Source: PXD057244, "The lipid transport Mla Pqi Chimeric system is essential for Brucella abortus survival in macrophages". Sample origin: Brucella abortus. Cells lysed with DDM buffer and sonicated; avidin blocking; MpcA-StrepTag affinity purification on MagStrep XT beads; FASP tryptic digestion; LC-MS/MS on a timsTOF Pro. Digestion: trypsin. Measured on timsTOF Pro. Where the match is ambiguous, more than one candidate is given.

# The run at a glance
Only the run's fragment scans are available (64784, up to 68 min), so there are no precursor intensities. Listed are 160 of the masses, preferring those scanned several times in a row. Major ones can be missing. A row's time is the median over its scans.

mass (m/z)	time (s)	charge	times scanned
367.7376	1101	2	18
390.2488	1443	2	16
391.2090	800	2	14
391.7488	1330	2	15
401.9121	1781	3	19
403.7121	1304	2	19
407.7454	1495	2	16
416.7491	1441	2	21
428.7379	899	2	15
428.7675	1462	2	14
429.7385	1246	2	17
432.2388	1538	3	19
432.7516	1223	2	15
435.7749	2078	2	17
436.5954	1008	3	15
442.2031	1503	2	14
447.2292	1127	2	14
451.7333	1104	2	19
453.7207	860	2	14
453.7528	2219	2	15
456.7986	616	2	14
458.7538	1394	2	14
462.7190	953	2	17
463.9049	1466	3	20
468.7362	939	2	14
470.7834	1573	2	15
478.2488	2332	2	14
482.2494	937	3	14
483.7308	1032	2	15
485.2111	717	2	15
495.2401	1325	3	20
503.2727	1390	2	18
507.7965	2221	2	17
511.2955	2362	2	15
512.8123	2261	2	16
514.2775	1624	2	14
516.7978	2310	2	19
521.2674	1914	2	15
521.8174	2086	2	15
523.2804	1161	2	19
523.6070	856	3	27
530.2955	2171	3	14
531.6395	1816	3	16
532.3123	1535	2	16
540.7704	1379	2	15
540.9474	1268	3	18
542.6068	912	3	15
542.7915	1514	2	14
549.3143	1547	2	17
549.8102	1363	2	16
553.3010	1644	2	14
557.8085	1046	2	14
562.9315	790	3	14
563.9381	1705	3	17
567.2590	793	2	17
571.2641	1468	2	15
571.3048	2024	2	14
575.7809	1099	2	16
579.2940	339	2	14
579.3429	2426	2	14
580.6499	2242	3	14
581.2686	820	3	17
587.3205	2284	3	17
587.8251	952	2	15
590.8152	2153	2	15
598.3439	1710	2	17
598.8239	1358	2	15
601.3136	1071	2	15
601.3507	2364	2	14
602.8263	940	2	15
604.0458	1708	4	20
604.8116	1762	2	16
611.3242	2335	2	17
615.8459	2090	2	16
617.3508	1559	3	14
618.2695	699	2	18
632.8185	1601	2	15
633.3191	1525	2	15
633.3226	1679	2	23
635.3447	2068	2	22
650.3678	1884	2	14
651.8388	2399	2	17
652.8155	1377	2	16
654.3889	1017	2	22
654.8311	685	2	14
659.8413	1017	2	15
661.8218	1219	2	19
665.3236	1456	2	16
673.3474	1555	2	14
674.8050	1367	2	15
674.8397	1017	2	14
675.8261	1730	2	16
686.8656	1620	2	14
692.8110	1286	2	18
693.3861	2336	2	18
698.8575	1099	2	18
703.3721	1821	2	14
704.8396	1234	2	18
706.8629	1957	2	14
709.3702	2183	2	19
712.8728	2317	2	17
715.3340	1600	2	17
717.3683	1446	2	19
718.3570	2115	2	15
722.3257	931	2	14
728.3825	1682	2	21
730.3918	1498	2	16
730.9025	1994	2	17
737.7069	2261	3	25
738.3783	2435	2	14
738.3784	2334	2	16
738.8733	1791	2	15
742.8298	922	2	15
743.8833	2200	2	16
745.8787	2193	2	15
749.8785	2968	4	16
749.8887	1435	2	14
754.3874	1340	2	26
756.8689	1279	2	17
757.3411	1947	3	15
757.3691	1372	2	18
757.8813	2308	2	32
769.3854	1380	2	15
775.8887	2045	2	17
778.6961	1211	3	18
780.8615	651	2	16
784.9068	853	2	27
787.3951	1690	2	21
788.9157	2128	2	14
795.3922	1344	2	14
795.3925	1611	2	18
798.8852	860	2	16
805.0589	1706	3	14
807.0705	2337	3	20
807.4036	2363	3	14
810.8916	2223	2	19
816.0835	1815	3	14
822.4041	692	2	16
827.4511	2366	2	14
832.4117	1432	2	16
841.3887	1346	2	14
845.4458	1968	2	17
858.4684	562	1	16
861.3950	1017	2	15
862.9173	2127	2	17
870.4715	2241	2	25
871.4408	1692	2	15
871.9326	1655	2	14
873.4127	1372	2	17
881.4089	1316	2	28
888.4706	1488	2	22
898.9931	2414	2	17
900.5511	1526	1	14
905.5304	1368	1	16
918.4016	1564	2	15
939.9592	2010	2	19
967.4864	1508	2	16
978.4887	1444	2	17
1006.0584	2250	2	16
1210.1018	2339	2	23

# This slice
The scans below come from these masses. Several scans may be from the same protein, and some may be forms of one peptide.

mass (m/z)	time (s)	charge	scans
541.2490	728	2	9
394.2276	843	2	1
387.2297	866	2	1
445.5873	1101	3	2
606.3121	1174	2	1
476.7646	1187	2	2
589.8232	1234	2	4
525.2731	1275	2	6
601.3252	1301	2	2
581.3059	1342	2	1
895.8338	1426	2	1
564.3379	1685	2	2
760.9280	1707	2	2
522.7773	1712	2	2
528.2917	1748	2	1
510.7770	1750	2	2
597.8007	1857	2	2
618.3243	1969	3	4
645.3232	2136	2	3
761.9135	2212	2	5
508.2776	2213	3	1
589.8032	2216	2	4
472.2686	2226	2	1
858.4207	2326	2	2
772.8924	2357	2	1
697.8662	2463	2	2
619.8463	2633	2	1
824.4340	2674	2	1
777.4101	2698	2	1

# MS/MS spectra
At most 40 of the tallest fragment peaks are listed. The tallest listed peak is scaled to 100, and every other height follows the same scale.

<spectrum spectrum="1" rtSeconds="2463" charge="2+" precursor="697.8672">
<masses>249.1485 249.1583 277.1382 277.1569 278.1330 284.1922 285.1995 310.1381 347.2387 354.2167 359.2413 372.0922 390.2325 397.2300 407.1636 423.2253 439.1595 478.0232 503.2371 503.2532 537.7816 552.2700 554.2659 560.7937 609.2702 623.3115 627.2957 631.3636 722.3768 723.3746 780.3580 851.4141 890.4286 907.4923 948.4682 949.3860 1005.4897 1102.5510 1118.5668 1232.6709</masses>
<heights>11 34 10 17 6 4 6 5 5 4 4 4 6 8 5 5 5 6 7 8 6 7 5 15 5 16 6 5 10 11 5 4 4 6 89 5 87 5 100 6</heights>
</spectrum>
Fragment assignments: 423.2253 is y3 +FEK, 552.2700 is y4 +E, 623.3115 is y5 +A, 722.3768 is y6 +V, 851.4141 is y7 +E, 948.4682 is y8 +P, 1005.4897 is y9 +G, 503.2532 is y9^2+, 1118.5668 is y10 +L, 277.1569 is b2 +YI, 390.2325 is b3 +L, 249.1583 is a2
Peptide candidates:
1. YILGPEVAEFEK | almost certain, 99%
From: DegT/DnrJ/EryC1/StrS family protein (BruAb1_1588, Q57BS1)

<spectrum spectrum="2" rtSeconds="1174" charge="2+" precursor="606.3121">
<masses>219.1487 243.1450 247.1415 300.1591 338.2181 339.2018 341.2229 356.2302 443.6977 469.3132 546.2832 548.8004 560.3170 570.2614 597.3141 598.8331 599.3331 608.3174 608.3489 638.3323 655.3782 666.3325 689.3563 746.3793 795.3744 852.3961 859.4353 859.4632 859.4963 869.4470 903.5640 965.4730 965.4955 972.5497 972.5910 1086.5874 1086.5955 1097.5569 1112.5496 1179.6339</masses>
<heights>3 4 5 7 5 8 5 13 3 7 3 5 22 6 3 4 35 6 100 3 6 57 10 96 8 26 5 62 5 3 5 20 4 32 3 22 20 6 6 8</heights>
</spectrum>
Fragment assignments: 666.3325 is y6, 795.3744 is y7 +E, 852.3961 is y8 +G, 965.4730 is y9 +I, 1112.5496 is y10 +F, 247.1415 is b2 +VF, 219.1487 is a2
Peptide candidates:
1. VFIGEPGAEHR | almost certain, 99%
From: PyrC-2, dihydroorotase, multifunctional complex type (pyrC-2, Q577Z9)

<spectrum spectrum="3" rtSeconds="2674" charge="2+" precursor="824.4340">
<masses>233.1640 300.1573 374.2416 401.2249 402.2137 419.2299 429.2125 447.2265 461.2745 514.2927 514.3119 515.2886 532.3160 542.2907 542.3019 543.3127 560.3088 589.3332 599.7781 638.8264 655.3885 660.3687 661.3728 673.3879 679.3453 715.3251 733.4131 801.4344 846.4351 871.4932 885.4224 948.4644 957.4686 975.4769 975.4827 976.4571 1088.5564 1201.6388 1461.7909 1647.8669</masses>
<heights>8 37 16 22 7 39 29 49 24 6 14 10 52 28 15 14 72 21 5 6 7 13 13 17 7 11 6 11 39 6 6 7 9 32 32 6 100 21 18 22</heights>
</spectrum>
Fragment assignments: 374.2416 is y4, 461.2745 is y5 +S, 589.3332 is y6 +Q, 660.3687 is y7 +A, 846.4351 is y9 +DA, 975.4769 is y10 +E, 1088.5564 is y11 +I, 1201.6388 is y12 +I, 1461.7909 is y14 +LF, 300.1573 is b3 +EGL, 447.2265 is b4 +F, 560.3088 is b5 +I, 673.3879 is b6 +I, 957.4686 is y10-H2O, 429.2125 is b4-H2O, 542.3019 is b5-H2O, 655.3885 is b6-H2O, 419.2299 is a4, 532.3160 is a5, 1647.8669 is p
Peptide candidates:
1. EGLFIIEDAAQSIGGK | almost certain, 99%
From: DegT/DnrJ/EryC1/StrS family protein (BruAb1_1588, Q57BS1)

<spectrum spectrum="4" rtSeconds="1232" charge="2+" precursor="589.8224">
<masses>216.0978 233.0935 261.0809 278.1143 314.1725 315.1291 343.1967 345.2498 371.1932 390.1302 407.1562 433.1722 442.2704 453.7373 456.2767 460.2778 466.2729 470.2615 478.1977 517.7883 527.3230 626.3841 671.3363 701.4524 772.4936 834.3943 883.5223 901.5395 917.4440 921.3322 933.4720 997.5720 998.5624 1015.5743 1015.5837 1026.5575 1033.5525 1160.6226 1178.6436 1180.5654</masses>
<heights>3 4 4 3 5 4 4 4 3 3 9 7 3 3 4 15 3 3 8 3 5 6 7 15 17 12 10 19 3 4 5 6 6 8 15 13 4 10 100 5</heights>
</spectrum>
Fragment assignments: 345.2498 is y3 +VVK, 460.2778 is y4 +D, 701.4524 is y6 +LK, 772.4936 is y7 +A, 901.5395 is y8 +E, 1015.5743 is y9 +N, 278.1143 is b2 +YN, 407.1562 is b3 +E, 478.1977 is b4 +A, 834.3943 is b7 +LKD, 933.4720 is b8 +V, 442.2704 is y4-H2O, 883.5223 is y8-H2O, 997.5720 is y9-H2O, 998.5624 is y9-NH3, 390.1302 is b3-NH3, 1178.6436 is p, 314.1725 is int. EAL, 315.1291 is int. NEA, 343.1967 is int. KDV
Peptide candidates:
1. YNEALKDVVK | almost certain, 99%
From: DegT/DnrJ/EryC1/StrS family protein (BruAb1_1588, Q57BS1)

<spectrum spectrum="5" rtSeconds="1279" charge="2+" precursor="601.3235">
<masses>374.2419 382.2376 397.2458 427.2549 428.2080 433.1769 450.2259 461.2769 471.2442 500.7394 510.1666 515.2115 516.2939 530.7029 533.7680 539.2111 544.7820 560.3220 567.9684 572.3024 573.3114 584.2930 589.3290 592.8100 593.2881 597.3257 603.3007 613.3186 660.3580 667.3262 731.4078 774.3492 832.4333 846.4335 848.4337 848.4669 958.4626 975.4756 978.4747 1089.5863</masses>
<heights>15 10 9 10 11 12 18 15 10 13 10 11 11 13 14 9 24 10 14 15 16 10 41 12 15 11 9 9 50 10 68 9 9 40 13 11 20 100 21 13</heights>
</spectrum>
Relative to scan 3, this peptide measures about 446.22 Da lighter. Recurring here: scan 3's y4, y5, y6, y7, y9 and y10.
Fragment assignments: 374.2419 is y4, 461.2769 is y5 +S, 589.3290 is y6 +Q, 660.3580 is y7 +A, 731.4078 is y8 +A, 846.4335 is y9 +D, 975.4756 is y10 +E, 544.7820 is y11^2+ +I, 471.2442 is b4, 613.3186 is b6 +AA, 572.3024 is y6-NH3, 958.4626 is y10-NH3, 592.8100 is p-NH3^2+
Peptide candidates:
1. IIEDAAQSIGGK | almost certain, 99%
From: DegT/DnrJ/EryC1/StrS family protein (BruAb1_1588, Q57BS1)

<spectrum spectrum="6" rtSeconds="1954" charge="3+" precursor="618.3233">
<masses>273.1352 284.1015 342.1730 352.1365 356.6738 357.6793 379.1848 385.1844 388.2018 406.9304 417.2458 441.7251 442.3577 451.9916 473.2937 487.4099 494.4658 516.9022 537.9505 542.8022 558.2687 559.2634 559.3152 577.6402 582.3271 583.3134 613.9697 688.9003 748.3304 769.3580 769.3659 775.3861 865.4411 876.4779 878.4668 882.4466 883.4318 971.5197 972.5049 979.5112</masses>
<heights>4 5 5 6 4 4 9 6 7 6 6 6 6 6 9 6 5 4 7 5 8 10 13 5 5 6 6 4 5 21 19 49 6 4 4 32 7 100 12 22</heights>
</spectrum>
Fragment assignments: 559.3152 is y5, 775.3861 is y7 +SE, 388.2018 is y7^2+, 971.5197 is y9 +PV, 542.8022 is y10^2+ +L, 558.2687 is b5, 356.6738 is b7^2+ +PG, 769.3659 is b8 +G, 385.1844 is b8^2+, 882.4466 is b9 +L, 441.7251 is b9^2+, 979.5112 is b10 +P, 583.3134 is b12^2+ +VS, 342.1730 is y3-NH3, 273.1352 is a2
Peptide candidates:
1. HYSVAPGGLPVSESLPSR | highly likely, 90%
From: DegT/DnrJ/EryC1/StrS family protein (BruAb1_1588, Q57BS1)

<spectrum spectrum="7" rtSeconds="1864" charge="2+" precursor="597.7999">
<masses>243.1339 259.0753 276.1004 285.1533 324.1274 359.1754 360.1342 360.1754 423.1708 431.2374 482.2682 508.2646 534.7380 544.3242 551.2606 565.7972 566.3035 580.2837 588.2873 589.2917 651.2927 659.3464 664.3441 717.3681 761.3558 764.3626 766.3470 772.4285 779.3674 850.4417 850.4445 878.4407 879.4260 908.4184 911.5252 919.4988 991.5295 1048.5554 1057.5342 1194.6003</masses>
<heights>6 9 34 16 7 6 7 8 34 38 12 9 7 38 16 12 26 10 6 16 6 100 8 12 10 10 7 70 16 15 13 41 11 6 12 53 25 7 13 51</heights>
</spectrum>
Fragment assignments: 431.2374 is y4, 544.3242 is y5 +L, 659.3464 is y6 +D, 772.4285 is y7 +I, 919.4988 is y8 +F, 276.1004 is b2 +M(ox)Q, 423.1708 is b3 +F, 764.3626 is b6 +IDL, 259.0753 is b2-NH3, 565.7972 is p-CH4SO^2+, 589.2917 is p-NH3^2+, 1194.6003 is p
Peptide candidates:
1. M(ox)QFIDLGAQR | almost certain, 99%
From: DegT/DnrJ/EryC1/StrS family protein (BruAb1_1588, Q57BS1)

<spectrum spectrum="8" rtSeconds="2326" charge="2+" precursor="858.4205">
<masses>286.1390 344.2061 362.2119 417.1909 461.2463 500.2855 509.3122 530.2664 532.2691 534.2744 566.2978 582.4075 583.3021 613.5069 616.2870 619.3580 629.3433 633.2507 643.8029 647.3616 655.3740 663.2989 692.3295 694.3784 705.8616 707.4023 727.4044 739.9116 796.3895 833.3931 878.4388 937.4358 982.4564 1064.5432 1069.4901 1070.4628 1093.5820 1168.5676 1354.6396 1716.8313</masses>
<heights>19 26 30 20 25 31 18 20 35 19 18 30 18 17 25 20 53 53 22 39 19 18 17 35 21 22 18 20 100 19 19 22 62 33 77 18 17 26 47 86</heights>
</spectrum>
Fragment assignments: 796.3895 is y8, 982.4564 is y10 +GE, 1069.4901 is y11 +S, 1168.5676 is y12 +V, 1354.6396 is y13 +W, 362.2119 is b3 +LFT, 647.3616 is b5 +WV, 530.2664 is b4-H2O, 629.3433 is b5-H2O, 619.3580 is a5, 534.2744 is int. FTWV
Peptide candidates:
1. LFTWVSGEPHTAVTGN | highly likely, 90%
From: Signal peptidase I (BruAb1_0677, Q57E82)

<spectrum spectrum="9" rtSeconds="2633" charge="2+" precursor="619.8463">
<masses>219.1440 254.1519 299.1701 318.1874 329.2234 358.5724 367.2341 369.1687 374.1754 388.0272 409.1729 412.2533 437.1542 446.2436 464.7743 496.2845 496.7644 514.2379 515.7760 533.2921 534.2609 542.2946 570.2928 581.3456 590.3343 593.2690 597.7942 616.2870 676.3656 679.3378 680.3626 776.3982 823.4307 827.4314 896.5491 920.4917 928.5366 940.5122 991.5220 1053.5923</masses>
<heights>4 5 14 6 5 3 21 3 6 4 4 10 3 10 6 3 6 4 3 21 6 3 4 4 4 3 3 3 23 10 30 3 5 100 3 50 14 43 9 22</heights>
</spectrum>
Fragment assignments: 533.2921 is y5, 680.3626 is y6 +F, 827.4314 is y7 +F, 940.5122 is y8 +I, 1053.5923 is y9 +I, 299.1701 is b3 +ANI, 412.2533 is b4 +I, 542.2946 is b5-NH3, 776.3982 is b7-NH3
Peptide candidates:
1. ANIIFFSIADK | almost certain, 99%
From: Signal peptidase I (BruAb1_0677, Q57E82)

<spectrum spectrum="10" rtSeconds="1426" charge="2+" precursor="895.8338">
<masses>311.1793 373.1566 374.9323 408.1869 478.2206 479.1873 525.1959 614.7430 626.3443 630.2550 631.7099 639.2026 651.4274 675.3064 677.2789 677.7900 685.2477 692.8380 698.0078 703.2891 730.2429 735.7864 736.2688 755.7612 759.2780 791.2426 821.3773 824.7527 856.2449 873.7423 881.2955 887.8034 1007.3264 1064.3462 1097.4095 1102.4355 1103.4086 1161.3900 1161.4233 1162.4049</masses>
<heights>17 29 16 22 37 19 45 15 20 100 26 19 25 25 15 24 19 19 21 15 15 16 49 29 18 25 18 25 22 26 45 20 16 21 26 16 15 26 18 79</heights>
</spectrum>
Fragment assignments: no assignments
Peptide candidates: none found

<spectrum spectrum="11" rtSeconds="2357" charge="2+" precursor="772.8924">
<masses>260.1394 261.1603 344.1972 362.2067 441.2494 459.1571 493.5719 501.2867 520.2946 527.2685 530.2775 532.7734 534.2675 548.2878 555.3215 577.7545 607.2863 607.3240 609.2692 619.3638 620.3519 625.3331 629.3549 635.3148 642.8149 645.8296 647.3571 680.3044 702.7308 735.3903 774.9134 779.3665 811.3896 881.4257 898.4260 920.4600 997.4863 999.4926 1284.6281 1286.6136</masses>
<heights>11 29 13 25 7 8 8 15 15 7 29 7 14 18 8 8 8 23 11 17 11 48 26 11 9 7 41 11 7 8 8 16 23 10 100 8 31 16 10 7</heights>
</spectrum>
Against scan 8, the neutral mass is about 171.06 Da lighter. The peaks in common include that scan's b3 and b5. Moved by the same mass: scan 8's y8 to 625.3331 (y6 here), y10 to 811.3896 (y8 here), y11 to 898.4260 (y9 here).
Fragment assignments: 625.3331 is y6, 811.3896 is y8 +GE, 898.4260 is y9 +S, 997.4863 is y10 +V, 1284.6281 is y12 +TW, 642.8149 is y12^2+, 261.1603 is b2 +LF, 362.2067 is b3 +T, 548.2878 is b4 +W, 647.3571 is b5 +V, 920.4600 is b8 +SGE, 607.3240 is y6-H2O, 344.1972 is b3-H2O, 530.2775 is b4-H2O, 629.3549 is b5-H2O, 999.4926 is b9-H2O, 520.2946 is a4, 619.3638 is a5
Peptide candidates:
1. LFTWVSGEPHTAVT | highly likely, 90%
From: Signal peptidase I (BruAb1_0677, Q57E82)

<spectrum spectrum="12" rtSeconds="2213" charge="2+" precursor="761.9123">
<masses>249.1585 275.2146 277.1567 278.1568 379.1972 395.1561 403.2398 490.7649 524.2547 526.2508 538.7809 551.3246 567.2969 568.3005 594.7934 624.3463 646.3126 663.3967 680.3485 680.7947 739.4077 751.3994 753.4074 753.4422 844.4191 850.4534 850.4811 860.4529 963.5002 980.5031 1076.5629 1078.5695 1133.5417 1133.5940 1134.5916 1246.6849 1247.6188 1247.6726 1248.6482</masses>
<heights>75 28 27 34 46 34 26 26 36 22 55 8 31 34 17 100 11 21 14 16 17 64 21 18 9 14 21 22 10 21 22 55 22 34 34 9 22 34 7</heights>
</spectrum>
Against scan 1, this peptide measures about 128.09 Da heavier. The peaks in common include scan 1's b2. Shifted by that mass: scan 1's y3 to 551.3246 (y4 here), y4 to 680.3485 (y5 here), y5 to 751.3994 (y6 here), y6 to 850.4534 (y7 here), y8 to 1076.5629 (y9 here).
Fragment assignments: 551.3246 is y4, 680.3485 is y5 +E, 751.3994 is y6 +A, 850.4534 is y7 +V, 1076.5629 is y9 +PE, 538.7809 is y9^2+, 1133.5940 is y10 +G, 567.2969 is y10^2+, 1246.6849 is y11 +L, 277.1567 is b2 +YI, 249.1585 is a2, 753.4074 is p-NH3^2+, 526.2508 is int. PEVAE, 1134.5916 is y10 iso1
Peptide candidates:
1. YILGPEVAEFEKK | almost certain, 99%
From: DegT/DnrJ/EryC1/StrS family protein (BruAb1_1588, Q57BS1)

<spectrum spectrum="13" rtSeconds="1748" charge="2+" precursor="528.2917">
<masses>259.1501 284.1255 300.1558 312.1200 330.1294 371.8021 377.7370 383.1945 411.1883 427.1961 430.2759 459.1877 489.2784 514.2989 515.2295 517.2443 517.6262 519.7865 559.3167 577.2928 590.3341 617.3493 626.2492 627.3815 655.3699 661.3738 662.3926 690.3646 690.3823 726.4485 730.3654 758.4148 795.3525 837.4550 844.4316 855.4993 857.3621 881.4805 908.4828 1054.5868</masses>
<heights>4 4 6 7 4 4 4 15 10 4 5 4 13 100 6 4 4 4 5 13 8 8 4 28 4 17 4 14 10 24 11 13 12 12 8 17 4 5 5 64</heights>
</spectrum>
Fragment assignments: 514.2989 is y4, 627.3815 is y5 +I, 726.4485 is y6 +V, 855.4993 is y7 +E, 330.1294 is b3 +EAE, 312.1200 is b3-H2O, 411.1883 is b4-H2O, 300.1558 is int. AEV
Peptide candidates:
1. EAEVIPLER | almost certain, 99%
From: PyrC-2, dihydroorotase, multifunctional complex type (pyrC-2, Q577Z9)

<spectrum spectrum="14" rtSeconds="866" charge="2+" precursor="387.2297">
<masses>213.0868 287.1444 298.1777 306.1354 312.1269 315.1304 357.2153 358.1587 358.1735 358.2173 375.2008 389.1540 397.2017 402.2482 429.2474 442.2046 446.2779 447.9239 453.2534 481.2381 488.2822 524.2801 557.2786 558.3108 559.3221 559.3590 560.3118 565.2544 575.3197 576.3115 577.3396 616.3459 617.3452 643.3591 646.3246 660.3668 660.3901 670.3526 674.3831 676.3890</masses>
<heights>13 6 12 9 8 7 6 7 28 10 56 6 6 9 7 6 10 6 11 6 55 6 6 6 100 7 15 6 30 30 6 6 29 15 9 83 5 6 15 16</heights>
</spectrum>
Fragment assignments: 375.2008 is y3 +AER, 488.2822 is y4 +I, 559.3221 is y5 +A, 660.3668 is y6 +T, 358.1735 is y3-NH3, 357.2153 is int. TAIA
Peptide candidates:
1. ITAIAER | highly likely, 95%
From: DegT/DnrJ/EryC1/StrS family protein (BruAb1_1588, Q57BS1)

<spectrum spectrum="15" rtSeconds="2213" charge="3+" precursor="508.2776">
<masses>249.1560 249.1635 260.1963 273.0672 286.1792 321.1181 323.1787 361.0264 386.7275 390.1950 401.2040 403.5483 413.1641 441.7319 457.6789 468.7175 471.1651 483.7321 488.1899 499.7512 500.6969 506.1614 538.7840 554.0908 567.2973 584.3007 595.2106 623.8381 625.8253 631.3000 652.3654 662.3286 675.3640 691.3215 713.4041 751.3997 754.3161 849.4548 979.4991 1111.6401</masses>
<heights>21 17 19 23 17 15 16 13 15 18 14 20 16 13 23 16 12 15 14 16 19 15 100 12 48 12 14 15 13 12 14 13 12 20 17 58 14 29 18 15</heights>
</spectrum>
Same neutral mass as scan 12, in a different charge state and at about the same time. Recurring here: that scan's y6, y9^2+ and y10^2+.
Fragment assignments: 751.3997 is y6, 979.4991 is y8 +EV, 538.7840 is y9^2+ +P, 567.2973 is y10^2+ +G, 623.8381 is y11^2+ +L, 249.1560 is a2
Peptide candidates:
1. YILGPEVAEFEKK | highly likely, 90%
From: DegT/DnrJ/EryC1/StrS family protein (BruAb1_1588, Q57BS1)

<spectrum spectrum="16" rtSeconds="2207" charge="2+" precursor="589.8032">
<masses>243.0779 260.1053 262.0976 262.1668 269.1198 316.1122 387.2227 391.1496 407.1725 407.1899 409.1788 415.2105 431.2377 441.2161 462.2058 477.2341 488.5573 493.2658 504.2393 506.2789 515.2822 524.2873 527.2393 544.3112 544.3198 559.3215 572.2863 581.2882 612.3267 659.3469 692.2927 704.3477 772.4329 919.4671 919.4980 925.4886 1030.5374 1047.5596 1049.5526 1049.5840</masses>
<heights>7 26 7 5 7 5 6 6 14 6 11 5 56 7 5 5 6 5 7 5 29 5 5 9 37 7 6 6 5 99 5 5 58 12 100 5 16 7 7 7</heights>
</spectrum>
Compared with scan 7, this peptide measures about 15.99 Da lighter. Shared peaks include that scan's y4, y5, y6, y7 and y8. Moved by the same mass: scan 7's b2 to 260.1053, b3 to 407.1725.
Fragment assignments: 431.2377 is y4, 544.3198 is y5 +L, 659.3469 is y6 +D, 772.4329 is y7 +I, 919.4980 is y8 +F, 1047.5596 is y9 +Q, 524.2873 is y9^2+, 260.1053 is b2 +MQ, 407.1725 is b3 +F, 1030.5374 is y9-NH3, 515.2822 is y9-H2O^2+, 243.0779 is b2-NH3, 581.2882 is p-NH3^2+
Peptide candidates:
1. MQFIDLGAQR | almost certain, 99%
From: DegT/DnrJ/EryC1/StrS family protein (BruAb1_1588, Q57BS1)

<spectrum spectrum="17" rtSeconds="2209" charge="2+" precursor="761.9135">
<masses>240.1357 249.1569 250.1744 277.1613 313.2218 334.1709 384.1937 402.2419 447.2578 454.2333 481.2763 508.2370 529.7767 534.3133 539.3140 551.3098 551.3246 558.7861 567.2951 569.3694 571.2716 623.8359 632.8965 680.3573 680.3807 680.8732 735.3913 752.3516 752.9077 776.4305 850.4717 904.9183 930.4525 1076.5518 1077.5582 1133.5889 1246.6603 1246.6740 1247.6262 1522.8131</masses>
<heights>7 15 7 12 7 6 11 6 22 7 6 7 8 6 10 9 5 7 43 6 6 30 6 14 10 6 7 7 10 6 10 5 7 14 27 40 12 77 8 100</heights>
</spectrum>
The same precursor as scan 12 and at about the same time. Recurring here: that scan's y4, y5, y7, y9, y10, y10^2+ and y11.
Fragment assignments: 551.3246 is y4, 680.3573 is y5 +E, 850.4717 is y7 +VA, 1076.5518 is y9 +PE, 1133.5889 is y10 +G, 567.2951 is y10^2+, 1246.6740 is y11 +L, 623.8359 is y11^2+, 680.3807 is y12^2+ +I, 447.2578 is b4, 529.7767 is y9-H2O^2+, 558.7861 is y10-NH3^2+, 249.1569 is a2, 752.9077 is p-H2O^2+, 1522.8131 is p
Peptide candidates:
1. YILGPEVAEFEKK | almost certain, 99%
From: DegT/DnrJ/EryC1/StrS family protein (BruAb1_1588, Q57BS1)

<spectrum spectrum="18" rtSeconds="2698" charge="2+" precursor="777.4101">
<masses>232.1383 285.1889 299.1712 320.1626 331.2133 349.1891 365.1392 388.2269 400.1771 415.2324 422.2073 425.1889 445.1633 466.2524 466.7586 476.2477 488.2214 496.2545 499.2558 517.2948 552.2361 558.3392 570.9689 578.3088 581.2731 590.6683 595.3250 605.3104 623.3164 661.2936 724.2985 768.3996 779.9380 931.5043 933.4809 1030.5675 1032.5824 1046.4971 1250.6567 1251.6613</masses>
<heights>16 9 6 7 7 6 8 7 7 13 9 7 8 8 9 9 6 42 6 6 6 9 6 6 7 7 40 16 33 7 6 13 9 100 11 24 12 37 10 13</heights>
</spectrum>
Fragment assignments: 232.1383 is y2 +GR, 331.2133 is y3 +V, 558.3392 is y5 +NL, 931.5043 is y8 +PFE, 466.2524 is y8^2+, 1030.5675 is y9 +V, 1250.6567 is y11 +GY, 623.3164 is b6, 605.3104 is b6-H2O, 595.3250 is a6, 768.3996 is p-H2O^2+, 320.1626 is int. VGY, 466.7586 is y8^2+ iso1, 1251.6613 is y11 iso1
Peptide candidates:
1. FGVGYVPFENLVGR | highly likely, 90%
From: Signal peptidase I (BruAb1_0677, Q57E82)

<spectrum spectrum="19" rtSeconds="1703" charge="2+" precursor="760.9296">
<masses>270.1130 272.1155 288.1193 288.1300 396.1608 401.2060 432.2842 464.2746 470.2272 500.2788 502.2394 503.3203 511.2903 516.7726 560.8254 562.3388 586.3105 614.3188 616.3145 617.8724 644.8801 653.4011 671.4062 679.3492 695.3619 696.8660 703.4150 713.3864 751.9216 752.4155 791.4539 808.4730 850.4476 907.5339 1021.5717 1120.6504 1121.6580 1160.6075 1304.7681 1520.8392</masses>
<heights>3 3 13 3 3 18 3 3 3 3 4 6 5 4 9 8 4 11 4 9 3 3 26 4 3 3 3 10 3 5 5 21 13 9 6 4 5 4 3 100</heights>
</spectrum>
Fragment assignments: 432.2842 is y4, 503.3203 is y5 +A, 671.4062 is y7 +PA, 808.4730 is y8 +H, 907.5339 is y9 +V, 1021.5717 is y10 +N, 511.2903 is y10^2+, 1120.6504 is y11 +V, 560.8254 is y11^2+, 1304.7681 is y13 +AI, 703.4150 is y14^2+ +T, 288.1193 is b3 +DTA, 401.2060 is b4 +I, 500.2788 is b5 +V, 614.3188 is b6 +N, 713.3864 is b7 +V, 850.4476 is b8 +H, 1160.6075 is b12, 653.4011 is y7-H2O, 791.4539 is y8-NH3, 270.1130 is b3-H2O, 695.3619 is b7-H2O, 679.3492 is b14-NH3^2+, 751.9216 is p-H2O^2+, 752.4155 is p-NH3^2+, 1520.8392 is p, 1121.6580 is y11 iso1
Peptide candidates:
1. DTAIVNVHPAAAITK | almost certain, 99%
From: PyrC-2, dihydroorotase, multifunctional complex type (pyrC-2, Q577Z9)

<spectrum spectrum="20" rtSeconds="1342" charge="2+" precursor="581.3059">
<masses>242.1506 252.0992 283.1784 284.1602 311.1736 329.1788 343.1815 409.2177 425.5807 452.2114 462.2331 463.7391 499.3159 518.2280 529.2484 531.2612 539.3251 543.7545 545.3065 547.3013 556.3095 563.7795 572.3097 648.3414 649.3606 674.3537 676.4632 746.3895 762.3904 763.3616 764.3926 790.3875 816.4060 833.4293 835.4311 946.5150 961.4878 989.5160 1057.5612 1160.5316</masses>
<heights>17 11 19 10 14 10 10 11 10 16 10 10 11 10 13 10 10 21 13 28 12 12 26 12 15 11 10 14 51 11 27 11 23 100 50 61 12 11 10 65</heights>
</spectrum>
Fragment assignments: 547.3013 is y4, 648.3414 is y5 +T, 762.3904 is y6 +N, 833.4293 is y7 +A, 946.5150 is y8 +I, 329.1788 is b3 +NTI, 816.4060 is y7-NH3, 311.1736 is b3-H2O, 242.1506 is int. QI
Peptide candidates:
1. NTIANTQIMR | almost certain, 99%
From: PyrC-2, dihydroorotase, multifunctional complex type (pyrC-2, Q577Z9)

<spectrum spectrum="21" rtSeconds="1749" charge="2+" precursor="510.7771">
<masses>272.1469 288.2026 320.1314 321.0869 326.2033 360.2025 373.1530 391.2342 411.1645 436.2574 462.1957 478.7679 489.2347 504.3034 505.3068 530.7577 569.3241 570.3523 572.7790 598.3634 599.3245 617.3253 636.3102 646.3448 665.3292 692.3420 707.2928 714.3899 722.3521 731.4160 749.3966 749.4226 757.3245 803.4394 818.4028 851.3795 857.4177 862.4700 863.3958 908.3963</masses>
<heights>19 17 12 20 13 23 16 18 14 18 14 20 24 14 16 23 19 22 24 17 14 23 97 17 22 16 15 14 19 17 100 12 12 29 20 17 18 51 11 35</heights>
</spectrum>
Fragment assignments: 360.2025 is y3 +NAR, 489.2347 is y4 +E, 636.3102 is y5 +F, 749.3966 is y6 +L, 862.4700 is y7 +I, 462.1957 is int. FENA
Peptide candidates:
1. SAILFENAR | almost certain, 99%
From: PyrC-2, dihydroorotase, multifunctional complex type (pyrC-2, Q577Z9)

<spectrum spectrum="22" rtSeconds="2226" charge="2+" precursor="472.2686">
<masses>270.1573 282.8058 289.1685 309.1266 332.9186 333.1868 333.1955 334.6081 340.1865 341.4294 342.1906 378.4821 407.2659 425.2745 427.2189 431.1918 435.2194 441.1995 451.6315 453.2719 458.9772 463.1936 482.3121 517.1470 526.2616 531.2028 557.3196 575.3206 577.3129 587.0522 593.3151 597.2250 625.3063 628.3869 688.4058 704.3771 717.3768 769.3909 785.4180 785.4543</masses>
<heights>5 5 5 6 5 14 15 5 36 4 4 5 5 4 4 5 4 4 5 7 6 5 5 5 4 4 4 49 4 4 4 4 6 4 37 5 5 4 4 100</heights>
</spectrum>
Fragment assignments: 333.1955 is y2 +WK, 575.3206 is y4 +EI, 688.4058 is y5 +L, 785.4543 is y6 +P, 340.1865 is int. PLE, 427.2189 is int. SPLE, 453.2719 is int. PLEI
Peptide candidates:
1. ASPLEIWK | highly likely, 95%
From: Signal peptidase I (BruAb1_0677, Q57E82)

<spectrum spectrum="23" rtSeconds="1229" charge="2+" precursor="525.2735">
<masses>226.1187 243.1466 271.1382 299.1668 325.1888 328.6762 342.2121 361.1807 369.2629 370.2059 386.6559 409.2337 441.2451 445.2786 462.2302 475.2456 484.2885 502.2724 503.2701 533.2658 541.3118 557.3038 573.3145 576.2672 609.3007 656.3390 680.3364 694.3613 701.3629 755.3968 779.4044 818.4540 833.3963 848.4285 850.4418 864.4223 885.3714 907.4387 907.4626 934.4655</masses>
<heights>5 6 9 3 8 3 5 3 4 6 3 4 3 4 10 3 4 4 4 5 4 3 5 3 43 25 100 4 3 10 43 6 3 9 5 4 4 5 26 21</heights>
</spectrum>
Fragment assignments: 361.1807 is y3 +EGR, 462.2302 is y4 +T, 609.3007 is y5 +F, 680.3364 is y6 +A, 779.4044 is y7 +V, 850.4418 is y8 +A, 907.4626 is y9 +G, 271.1382 is b4, 370.2059 is b5 +V, 441.2451 is b6 +A, 243.1466 is a4, 342.2121 is a5
Peptide candidates:
1. AAGAVAFTEGR | almost certain, 99%
From: PyrC-2, dihydroorotase, multifunctional complex type (pyrC-2, Q577Z9)

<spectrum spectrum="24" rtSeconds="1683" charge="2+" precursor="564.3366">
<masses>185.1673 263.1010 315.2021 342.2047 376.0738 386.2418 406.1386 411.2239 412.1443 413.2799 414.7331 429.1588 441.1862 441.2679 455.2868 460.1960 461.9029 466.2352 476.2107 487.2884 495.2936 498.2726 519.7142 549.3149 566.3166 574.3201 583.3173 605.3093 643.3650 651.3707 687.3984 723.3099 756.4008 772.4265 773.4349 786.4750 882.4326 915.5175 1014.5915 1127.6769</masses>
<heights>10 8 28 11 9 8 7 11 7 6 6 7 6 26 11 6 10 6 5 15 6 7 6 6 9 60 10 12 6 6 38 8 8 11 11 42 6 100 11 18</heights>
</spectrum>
Fragment assignments: 315.2021 is y3 +PAK, 386.2418 is y4 +A, 487.2884 is y5 +T, 574.3201 is y6 +S, 687.3984 is y7 +L, 786.4750 is y8 +V, 915.5175 is y9 +E, 1014.5915 is y10 +V, 342.2047 is b3 +LVE, 441.2679 is b4 +V, 185.1673 is a2, 413.2799 is a4, 1127.6769 is p
Peptide candidates:
1. LVEVLSTAPAK | almost certain, 99%
From: PyrC-2, dihydroorotase, multifunctional complex type (pyrC-2, Q577Z9)

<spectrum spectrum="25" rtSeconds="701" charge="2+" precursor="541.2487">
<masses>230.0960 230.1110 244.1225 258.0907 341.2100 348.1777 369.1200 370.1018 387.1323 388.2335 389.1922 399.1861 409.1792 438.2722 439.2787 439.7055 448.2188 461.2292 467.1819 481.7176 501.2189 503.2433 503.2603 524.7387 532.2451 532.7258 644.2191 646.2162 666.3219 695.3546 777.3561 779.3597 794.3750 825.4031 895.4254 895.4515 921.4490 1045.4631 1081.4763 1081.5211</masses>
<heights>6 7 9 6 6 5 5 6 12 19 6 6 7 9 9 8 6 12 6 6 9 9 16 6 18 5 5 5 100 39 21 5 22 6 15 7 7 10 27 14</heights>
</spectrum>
Fragment assignments: 388.2335 is y3 +NVR, 503.2603 is y4 +D, 666.3219 is y5 +Y, 794.3750 is y6 +Q, 895.4254 is y7 +T, 448.2188 is y7^2+, 777.3561 is y6-NH3, 439.7055 is y7-NH3^2+, 532.2451 is p-H2O^2+, 532.7258 is p-NH3^2+
Peptide candidates:
1. GETQYDNVR | almost certain, 99%
From: DegT/DnrJ/EryC1/StrS family protein (BruAb1_1588, Q57BS1)

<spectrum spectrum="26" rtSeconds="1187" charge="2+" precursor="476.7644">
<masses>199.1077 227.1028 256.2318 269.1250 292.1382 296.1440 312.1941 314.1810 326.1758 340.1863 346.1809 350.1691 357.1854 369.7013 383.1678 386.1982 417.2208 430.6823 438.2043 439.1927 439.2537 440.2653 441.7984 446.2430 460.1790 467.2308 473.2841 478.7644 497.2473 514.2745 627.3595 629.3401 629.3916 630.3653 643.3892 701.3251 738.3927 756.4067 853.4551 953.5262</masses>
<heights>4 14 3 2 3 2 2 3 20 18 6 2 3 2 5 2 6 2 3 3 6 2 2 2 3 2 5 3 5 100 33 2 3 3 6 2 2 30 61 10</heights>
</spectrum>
Fragment assignments: 346.1809 is y3 +GNR, 417.2208 is y4 +A, 514.2745 is y5 +P, 627.3595 is y6 +L, 314.1810 is y6^2+, 756.4067 is y7 +E, 853.4551 is y8 +P, 326.1758 is b3 +VPE, 439.2537 is b4 +L, 497.2473 is y5-NH3, 738.3927 is y7-H2O, 369.7013 is y7-H2O^2+, 199.1077 is int. PE-CO, 227.1028 is int. PE, 340.1863 is int. PEL
Peptide candidates:
1. VPELPAGNR | almost certain, 99%
From: DegT/DnrJ/EryC1/StrS family protein (BruAb1_1588, Q57BS1)

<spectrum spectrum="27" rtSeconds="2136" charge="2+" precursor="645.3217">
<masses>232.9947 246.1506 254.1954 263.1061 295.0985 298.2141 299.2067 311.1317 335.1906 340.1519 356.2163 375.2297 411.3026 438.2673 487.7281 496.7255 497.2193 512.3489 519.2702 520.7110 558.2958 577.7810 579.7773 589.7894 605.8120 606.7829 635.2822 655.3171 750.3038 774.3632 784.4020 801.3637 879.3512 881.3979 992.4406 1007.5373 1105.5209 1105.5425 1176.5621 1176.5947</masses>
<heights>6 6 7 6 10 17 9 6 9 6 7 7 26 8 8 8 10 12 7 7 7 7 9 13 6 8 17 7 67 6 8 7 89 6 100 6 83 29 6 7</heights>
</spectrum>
Fragment assignments: 635.2822 is y5, 750.3038 is y6 +D, 879.3512 is y7 +E, 992.4406 is y8 +L, 496.7255 is y8^2+, 1105.5209 is y9 +I, 1176.5621 is y10 +A, 298.2141 is b3 +LAI, 411.3026 is b4 +L, 784.4020 is b7 +EDE, 579.7773 is y10-H2O^2+, 356.2163 is int. ILE
Peptide candidates:
1. LAILEDEMEAR | almost certain, 99%
From: DegT/DnrJ/EryC1/StrS family protein (BruAb1_1588, Q57BS1)

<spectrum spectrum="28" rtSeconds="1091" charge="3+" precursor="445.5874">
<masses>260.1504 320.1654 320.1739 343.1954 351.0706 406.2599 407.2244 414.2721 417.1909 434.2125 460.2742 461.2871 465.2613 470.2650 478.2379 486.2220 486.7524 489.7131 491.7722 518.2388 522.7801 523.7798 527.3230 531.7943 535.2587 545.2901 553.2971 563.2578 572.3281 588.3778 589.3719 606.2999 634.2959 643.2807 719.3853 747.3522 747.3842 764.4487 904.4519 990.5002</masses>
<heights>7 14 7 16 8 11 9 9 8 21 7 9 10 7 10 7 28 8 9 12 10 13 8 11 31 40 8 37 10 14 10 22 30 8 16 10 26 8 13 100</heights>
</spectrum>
Compared with scan 4, the neutral mass is about 156.11 Da heavier. The peaks in common include scan 4's y4. Moved by the same mass: that scan's b3 to 563.2578 (b4 here), b4 to 634.2959 (b5 here), b7 to 990.5002 (b8 here).
Fragment assignments: 460.2742 is y4, 588.3778 is y5 +K, 320.1739 is b2 +RY, 434.2125 is b3 +N, 563.2578 is b4 +E, 634.2959 is b5 +A, 747.3842 is b6 +L, 990.5002 is b8 +KD, 545.2901 is b9^2+ +V, 417.1909 is b3-NH3, 486.7524 is b8-H2O^2+, 606.2999 is a5, 719.3853 is a6
Peptide candidates:
1. RYNEALKDVVK | almost certain, 99%
From: DegT/DnrJ/EryC1/StrS family protein (BruAb1_1588, Q57BS1)

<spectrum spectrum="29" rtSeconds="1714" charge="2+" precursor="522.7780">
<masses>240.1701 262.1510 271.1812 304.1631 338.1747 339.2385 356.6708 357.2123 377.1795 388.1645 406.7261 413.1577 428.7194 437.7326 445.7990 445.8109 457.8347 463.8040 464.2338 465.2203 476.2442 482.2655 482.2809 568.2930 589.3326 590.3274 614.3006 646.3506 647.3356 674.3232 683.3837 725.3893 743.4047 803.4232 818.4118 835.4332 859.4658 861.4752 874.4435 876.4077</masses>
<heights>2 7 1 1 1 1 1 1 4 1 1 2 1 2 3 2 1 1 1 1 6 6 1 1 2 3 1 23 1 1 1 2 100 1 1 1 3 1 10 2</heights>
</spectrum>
Fragment assignments: 262.1510 is y2 +SR, 377.1795 is y3 +D, 476.2442 is y4 +V, 589.3326 is y5 +L, 646.3506 is y6 +G, 743.4047 is y7 +P, 874.4435 is y8 +M, 437.7326 is y8^2+, 725.3893 is y7-H2O, 428.7194 is y8-H2O^2+
Peptide candidates:
1. AVMPGLVDSR | almost certain, 99%
From: PyrC-2, dihydroorotase, multifunctional complex type (pyrC-2, Q577Z9)

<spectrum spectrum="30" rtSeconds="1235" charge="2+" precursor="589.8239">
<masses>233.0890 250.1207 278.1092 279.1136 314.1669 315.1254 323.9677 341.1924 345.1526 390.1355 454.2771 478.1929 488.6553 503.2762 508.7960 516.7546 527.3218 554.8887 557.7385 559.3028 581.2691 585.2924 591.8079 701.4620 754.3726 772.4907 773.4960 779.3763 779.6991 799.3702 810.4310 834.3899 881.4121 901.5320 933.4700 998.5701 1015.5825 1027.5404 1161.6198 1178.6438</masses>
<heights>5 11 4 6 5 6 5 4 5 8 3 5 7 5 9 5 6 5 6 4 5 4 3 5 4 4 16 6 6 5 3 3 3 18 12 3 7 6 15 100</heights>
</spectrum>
Same precursor as scan 4 and at about the same time. Recurring here: scan 4's b2, b4, b7, b8, y6, y7, y8 and y9.
Fragment assignments: 701.4620 is y6, 772.4907 is y7 +A, 901.5320 is y8 +E, 1015.5825 is y9 +N, 278.1092 is b2 +YN, 478.1929 is b4 +EA, 834.3899 is b7 +LKD, 933.4700 is b8 +V, 998.5701 is y9-NH3, 390.1355 is b3-NH3, 250.1207 is a2, 1178.6438 is p
Peptide candidates:
1. YNEALKDVVK | almost certain, 99%
From: DegT/DnrJ/EryC1/StrS family protein (BruAb1_1588, Q57BS1)

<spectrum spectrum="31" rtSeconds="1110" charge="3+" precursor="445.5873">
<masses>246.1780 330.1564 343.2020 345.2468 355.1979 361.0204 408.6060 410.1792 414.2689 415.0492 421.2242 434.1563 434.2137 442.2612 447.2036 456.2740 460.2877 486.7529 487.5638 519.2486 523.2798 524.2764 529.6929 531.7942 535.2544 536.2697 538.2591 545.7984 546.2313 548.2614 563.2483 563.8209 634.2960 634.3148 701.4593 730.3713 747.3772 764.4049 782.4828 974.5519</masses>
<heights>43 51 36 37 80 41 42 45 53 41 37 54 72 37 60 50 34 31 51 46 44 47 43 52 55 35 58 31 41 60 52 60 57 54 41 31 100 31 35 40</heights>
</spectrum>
The same precursor as scan 28 and at about the same time. The peaks in common include scan 28's b3, b4, b5 and b6.
Fragment assignments: 246.1780 is y2 +VK, 345.2468 is y3 +V, 701.4593 is y6 +LKD, 434.2137 is b3 +RYN, 563.2483 is b4 +E, 634.2960 is b5 +A, 747.3772 is b6 +L, 442.2612 is y4-H2O, 546.2313 is b4-NH3, 486.7529 is b8-H2O^2+
Peptide candidates:
1. RYNEALKDVVK | almost certain, 99%
From: DegT/DnrJ/EryC1/StrS family protein (BruAb1_1588, Q57BS1)

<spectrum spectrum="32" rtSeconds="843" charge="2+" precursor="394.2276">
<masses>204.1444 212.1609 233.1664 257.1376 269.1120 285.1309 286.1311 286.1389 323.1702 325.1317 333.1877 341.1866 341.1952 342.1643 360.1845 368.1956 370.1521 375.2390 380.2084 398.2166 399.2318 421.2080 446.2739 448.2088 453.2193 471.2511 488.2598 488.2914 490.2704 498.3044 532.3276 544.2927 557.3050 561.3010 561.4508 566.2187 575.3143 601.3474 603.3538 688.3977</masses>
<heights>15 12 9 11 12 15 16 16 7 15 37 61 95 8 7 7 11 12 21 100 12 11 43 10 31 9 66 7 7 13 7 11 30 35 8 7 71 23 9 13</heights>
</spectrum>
Fragment assignments: 341.1952 is y3 +HGK, 488.2598 is y4 +F, 601.3474 is y5 +L, 398.2166 is int. LFH
Peptide candidates:
1. SVLFHGK | highly likely, 90%
From: DegT/DnrJ/EryC1/StrS family protein (BruAb1_1588, Q57BS1)

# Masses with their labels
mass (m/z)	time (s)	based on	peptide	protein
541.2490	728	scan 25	GETQYDNVR	DegT/DnrJ/EryC1/StrS family protein (Q57BS1)
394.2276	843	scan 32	SVLFHGK	DegT/DnrJ/EryC1/StrS family protein (Q57BS1)
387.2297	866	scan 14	ITAIAER	DegT/DnrJ/EryC1/StrS family protein (Q57BS1)
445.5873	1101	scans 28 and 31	RYNEALKDVVK	DegT/DnrJ/EryC1/StrS family protein (Q57BS1)
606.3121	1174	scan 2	VFIGEPGAEHR	pyrC-2
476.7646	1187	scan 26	VPELPAGNR	DegT/DnrJ/EryC1/StrS family protein (Q57BS1)
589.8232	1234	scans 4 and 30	YNEALKDVVK	DegT/DnrJ/EryC1/StrS family protein (Q57BS1)
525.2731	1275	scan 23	AAGAVAFTEGR	pyrC-2
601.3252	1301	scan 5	IIEDAAQSIGGK	DegT/DnrJ/EryC1/StrS family protein (Q57BS1)
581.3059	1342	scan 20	NTIANTQIMR	pyrC-2
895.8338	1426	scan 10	unknown	-
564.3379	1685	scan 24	LVEVLSTAPAK	pyrC-2
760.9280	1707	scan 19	DTAIVNVHPAAAITK	pyrC-2
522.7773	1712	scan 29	AVMPGLVDSR	pyrC-2
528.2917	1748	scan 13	EAEVIPLER	pyrC-2
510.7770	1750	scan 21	SAILFENAR	pyrC-2
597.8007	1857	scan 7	M(ox)QFIDLGAQR	DegT/DnrJ/EryC1/StrS family protein (Q57BS1)
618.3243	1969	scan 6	HYSVAPGGLPVSESLPSR	DegT/DnrJ/EryC1/StrS family protein (Q57BS1)
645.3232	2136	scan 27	LAILEDEMEAR	DegT/DnrJ/EryC1/StrS family protein (Q57BS1)
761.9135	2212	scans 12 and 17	YILGPEVAEFEKK	DegT/DnrJ/EryC1/StrS family protein (Q57BS1)
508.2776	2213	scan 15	YILGPEVAEFEKK	DegT/DnrJ/EryC1/StrS family protein (Q57BS1)
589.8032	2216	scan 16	MQFIDLGAQR	DegT/DnrJ/EryC1/StrS family protein (Q57BS1)
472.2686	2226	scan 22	ASPLEIWK	Signal peptidase I (Q57E82)
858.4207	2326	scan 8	LFTWVSGEPHTAVTGN	Signal peptidase I (Q57E82)
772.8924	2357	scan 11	LFTWVSGEPHTAVT	Signal peptidase I (Q57E82)
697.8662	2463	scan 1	YILGPEVAEFEK	DegT/DnrJ/EryC1/StrS family protein (Q57BS1)
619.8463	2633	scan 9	ANIIFFSIADK	Signal peptidase I (Q57E82)
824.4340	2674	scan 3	EGLFIIEDAAQSIGGK	DegT/DnrJ/EryC1/StrS family protein (Q57BS1)
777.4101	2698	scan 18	FGVGYVPFENLVGR	Signal peptidase I (Q57E82)

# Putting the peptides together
- Scans 1, 3, 4, 5, 6, 7, 12, 14, 15, 16, 17, 25, 26, 27, 28, 30, 31 and 32: 13 peptides of DegT/DnrJ/EryC1/StrS family protein (BruAb1_1588, Q57BS1). These scans cover residues 1-10, 30-42, 148-170, 215-230, 249-259, 265-284 and 327-344 of its 374 residues.
- Scans 2, 13, 19, 20, 21, 23, 24 and 29: 8 peptides of PyrC-2, dihydroorotase, multifunctional complex type (pyrC-2, Q577Z9). These scans cover residues 2-10, 56-76, 119-133, 148-168, 213-221 and 354-364 of its 428 residues.
- Scans 8, 9, 11, 18 and 22: 5 peptides of Signal peptidase I (BruAb1_0677, Q57E82). These scans cover residues 203-235 and 245-260 of its 260 residues.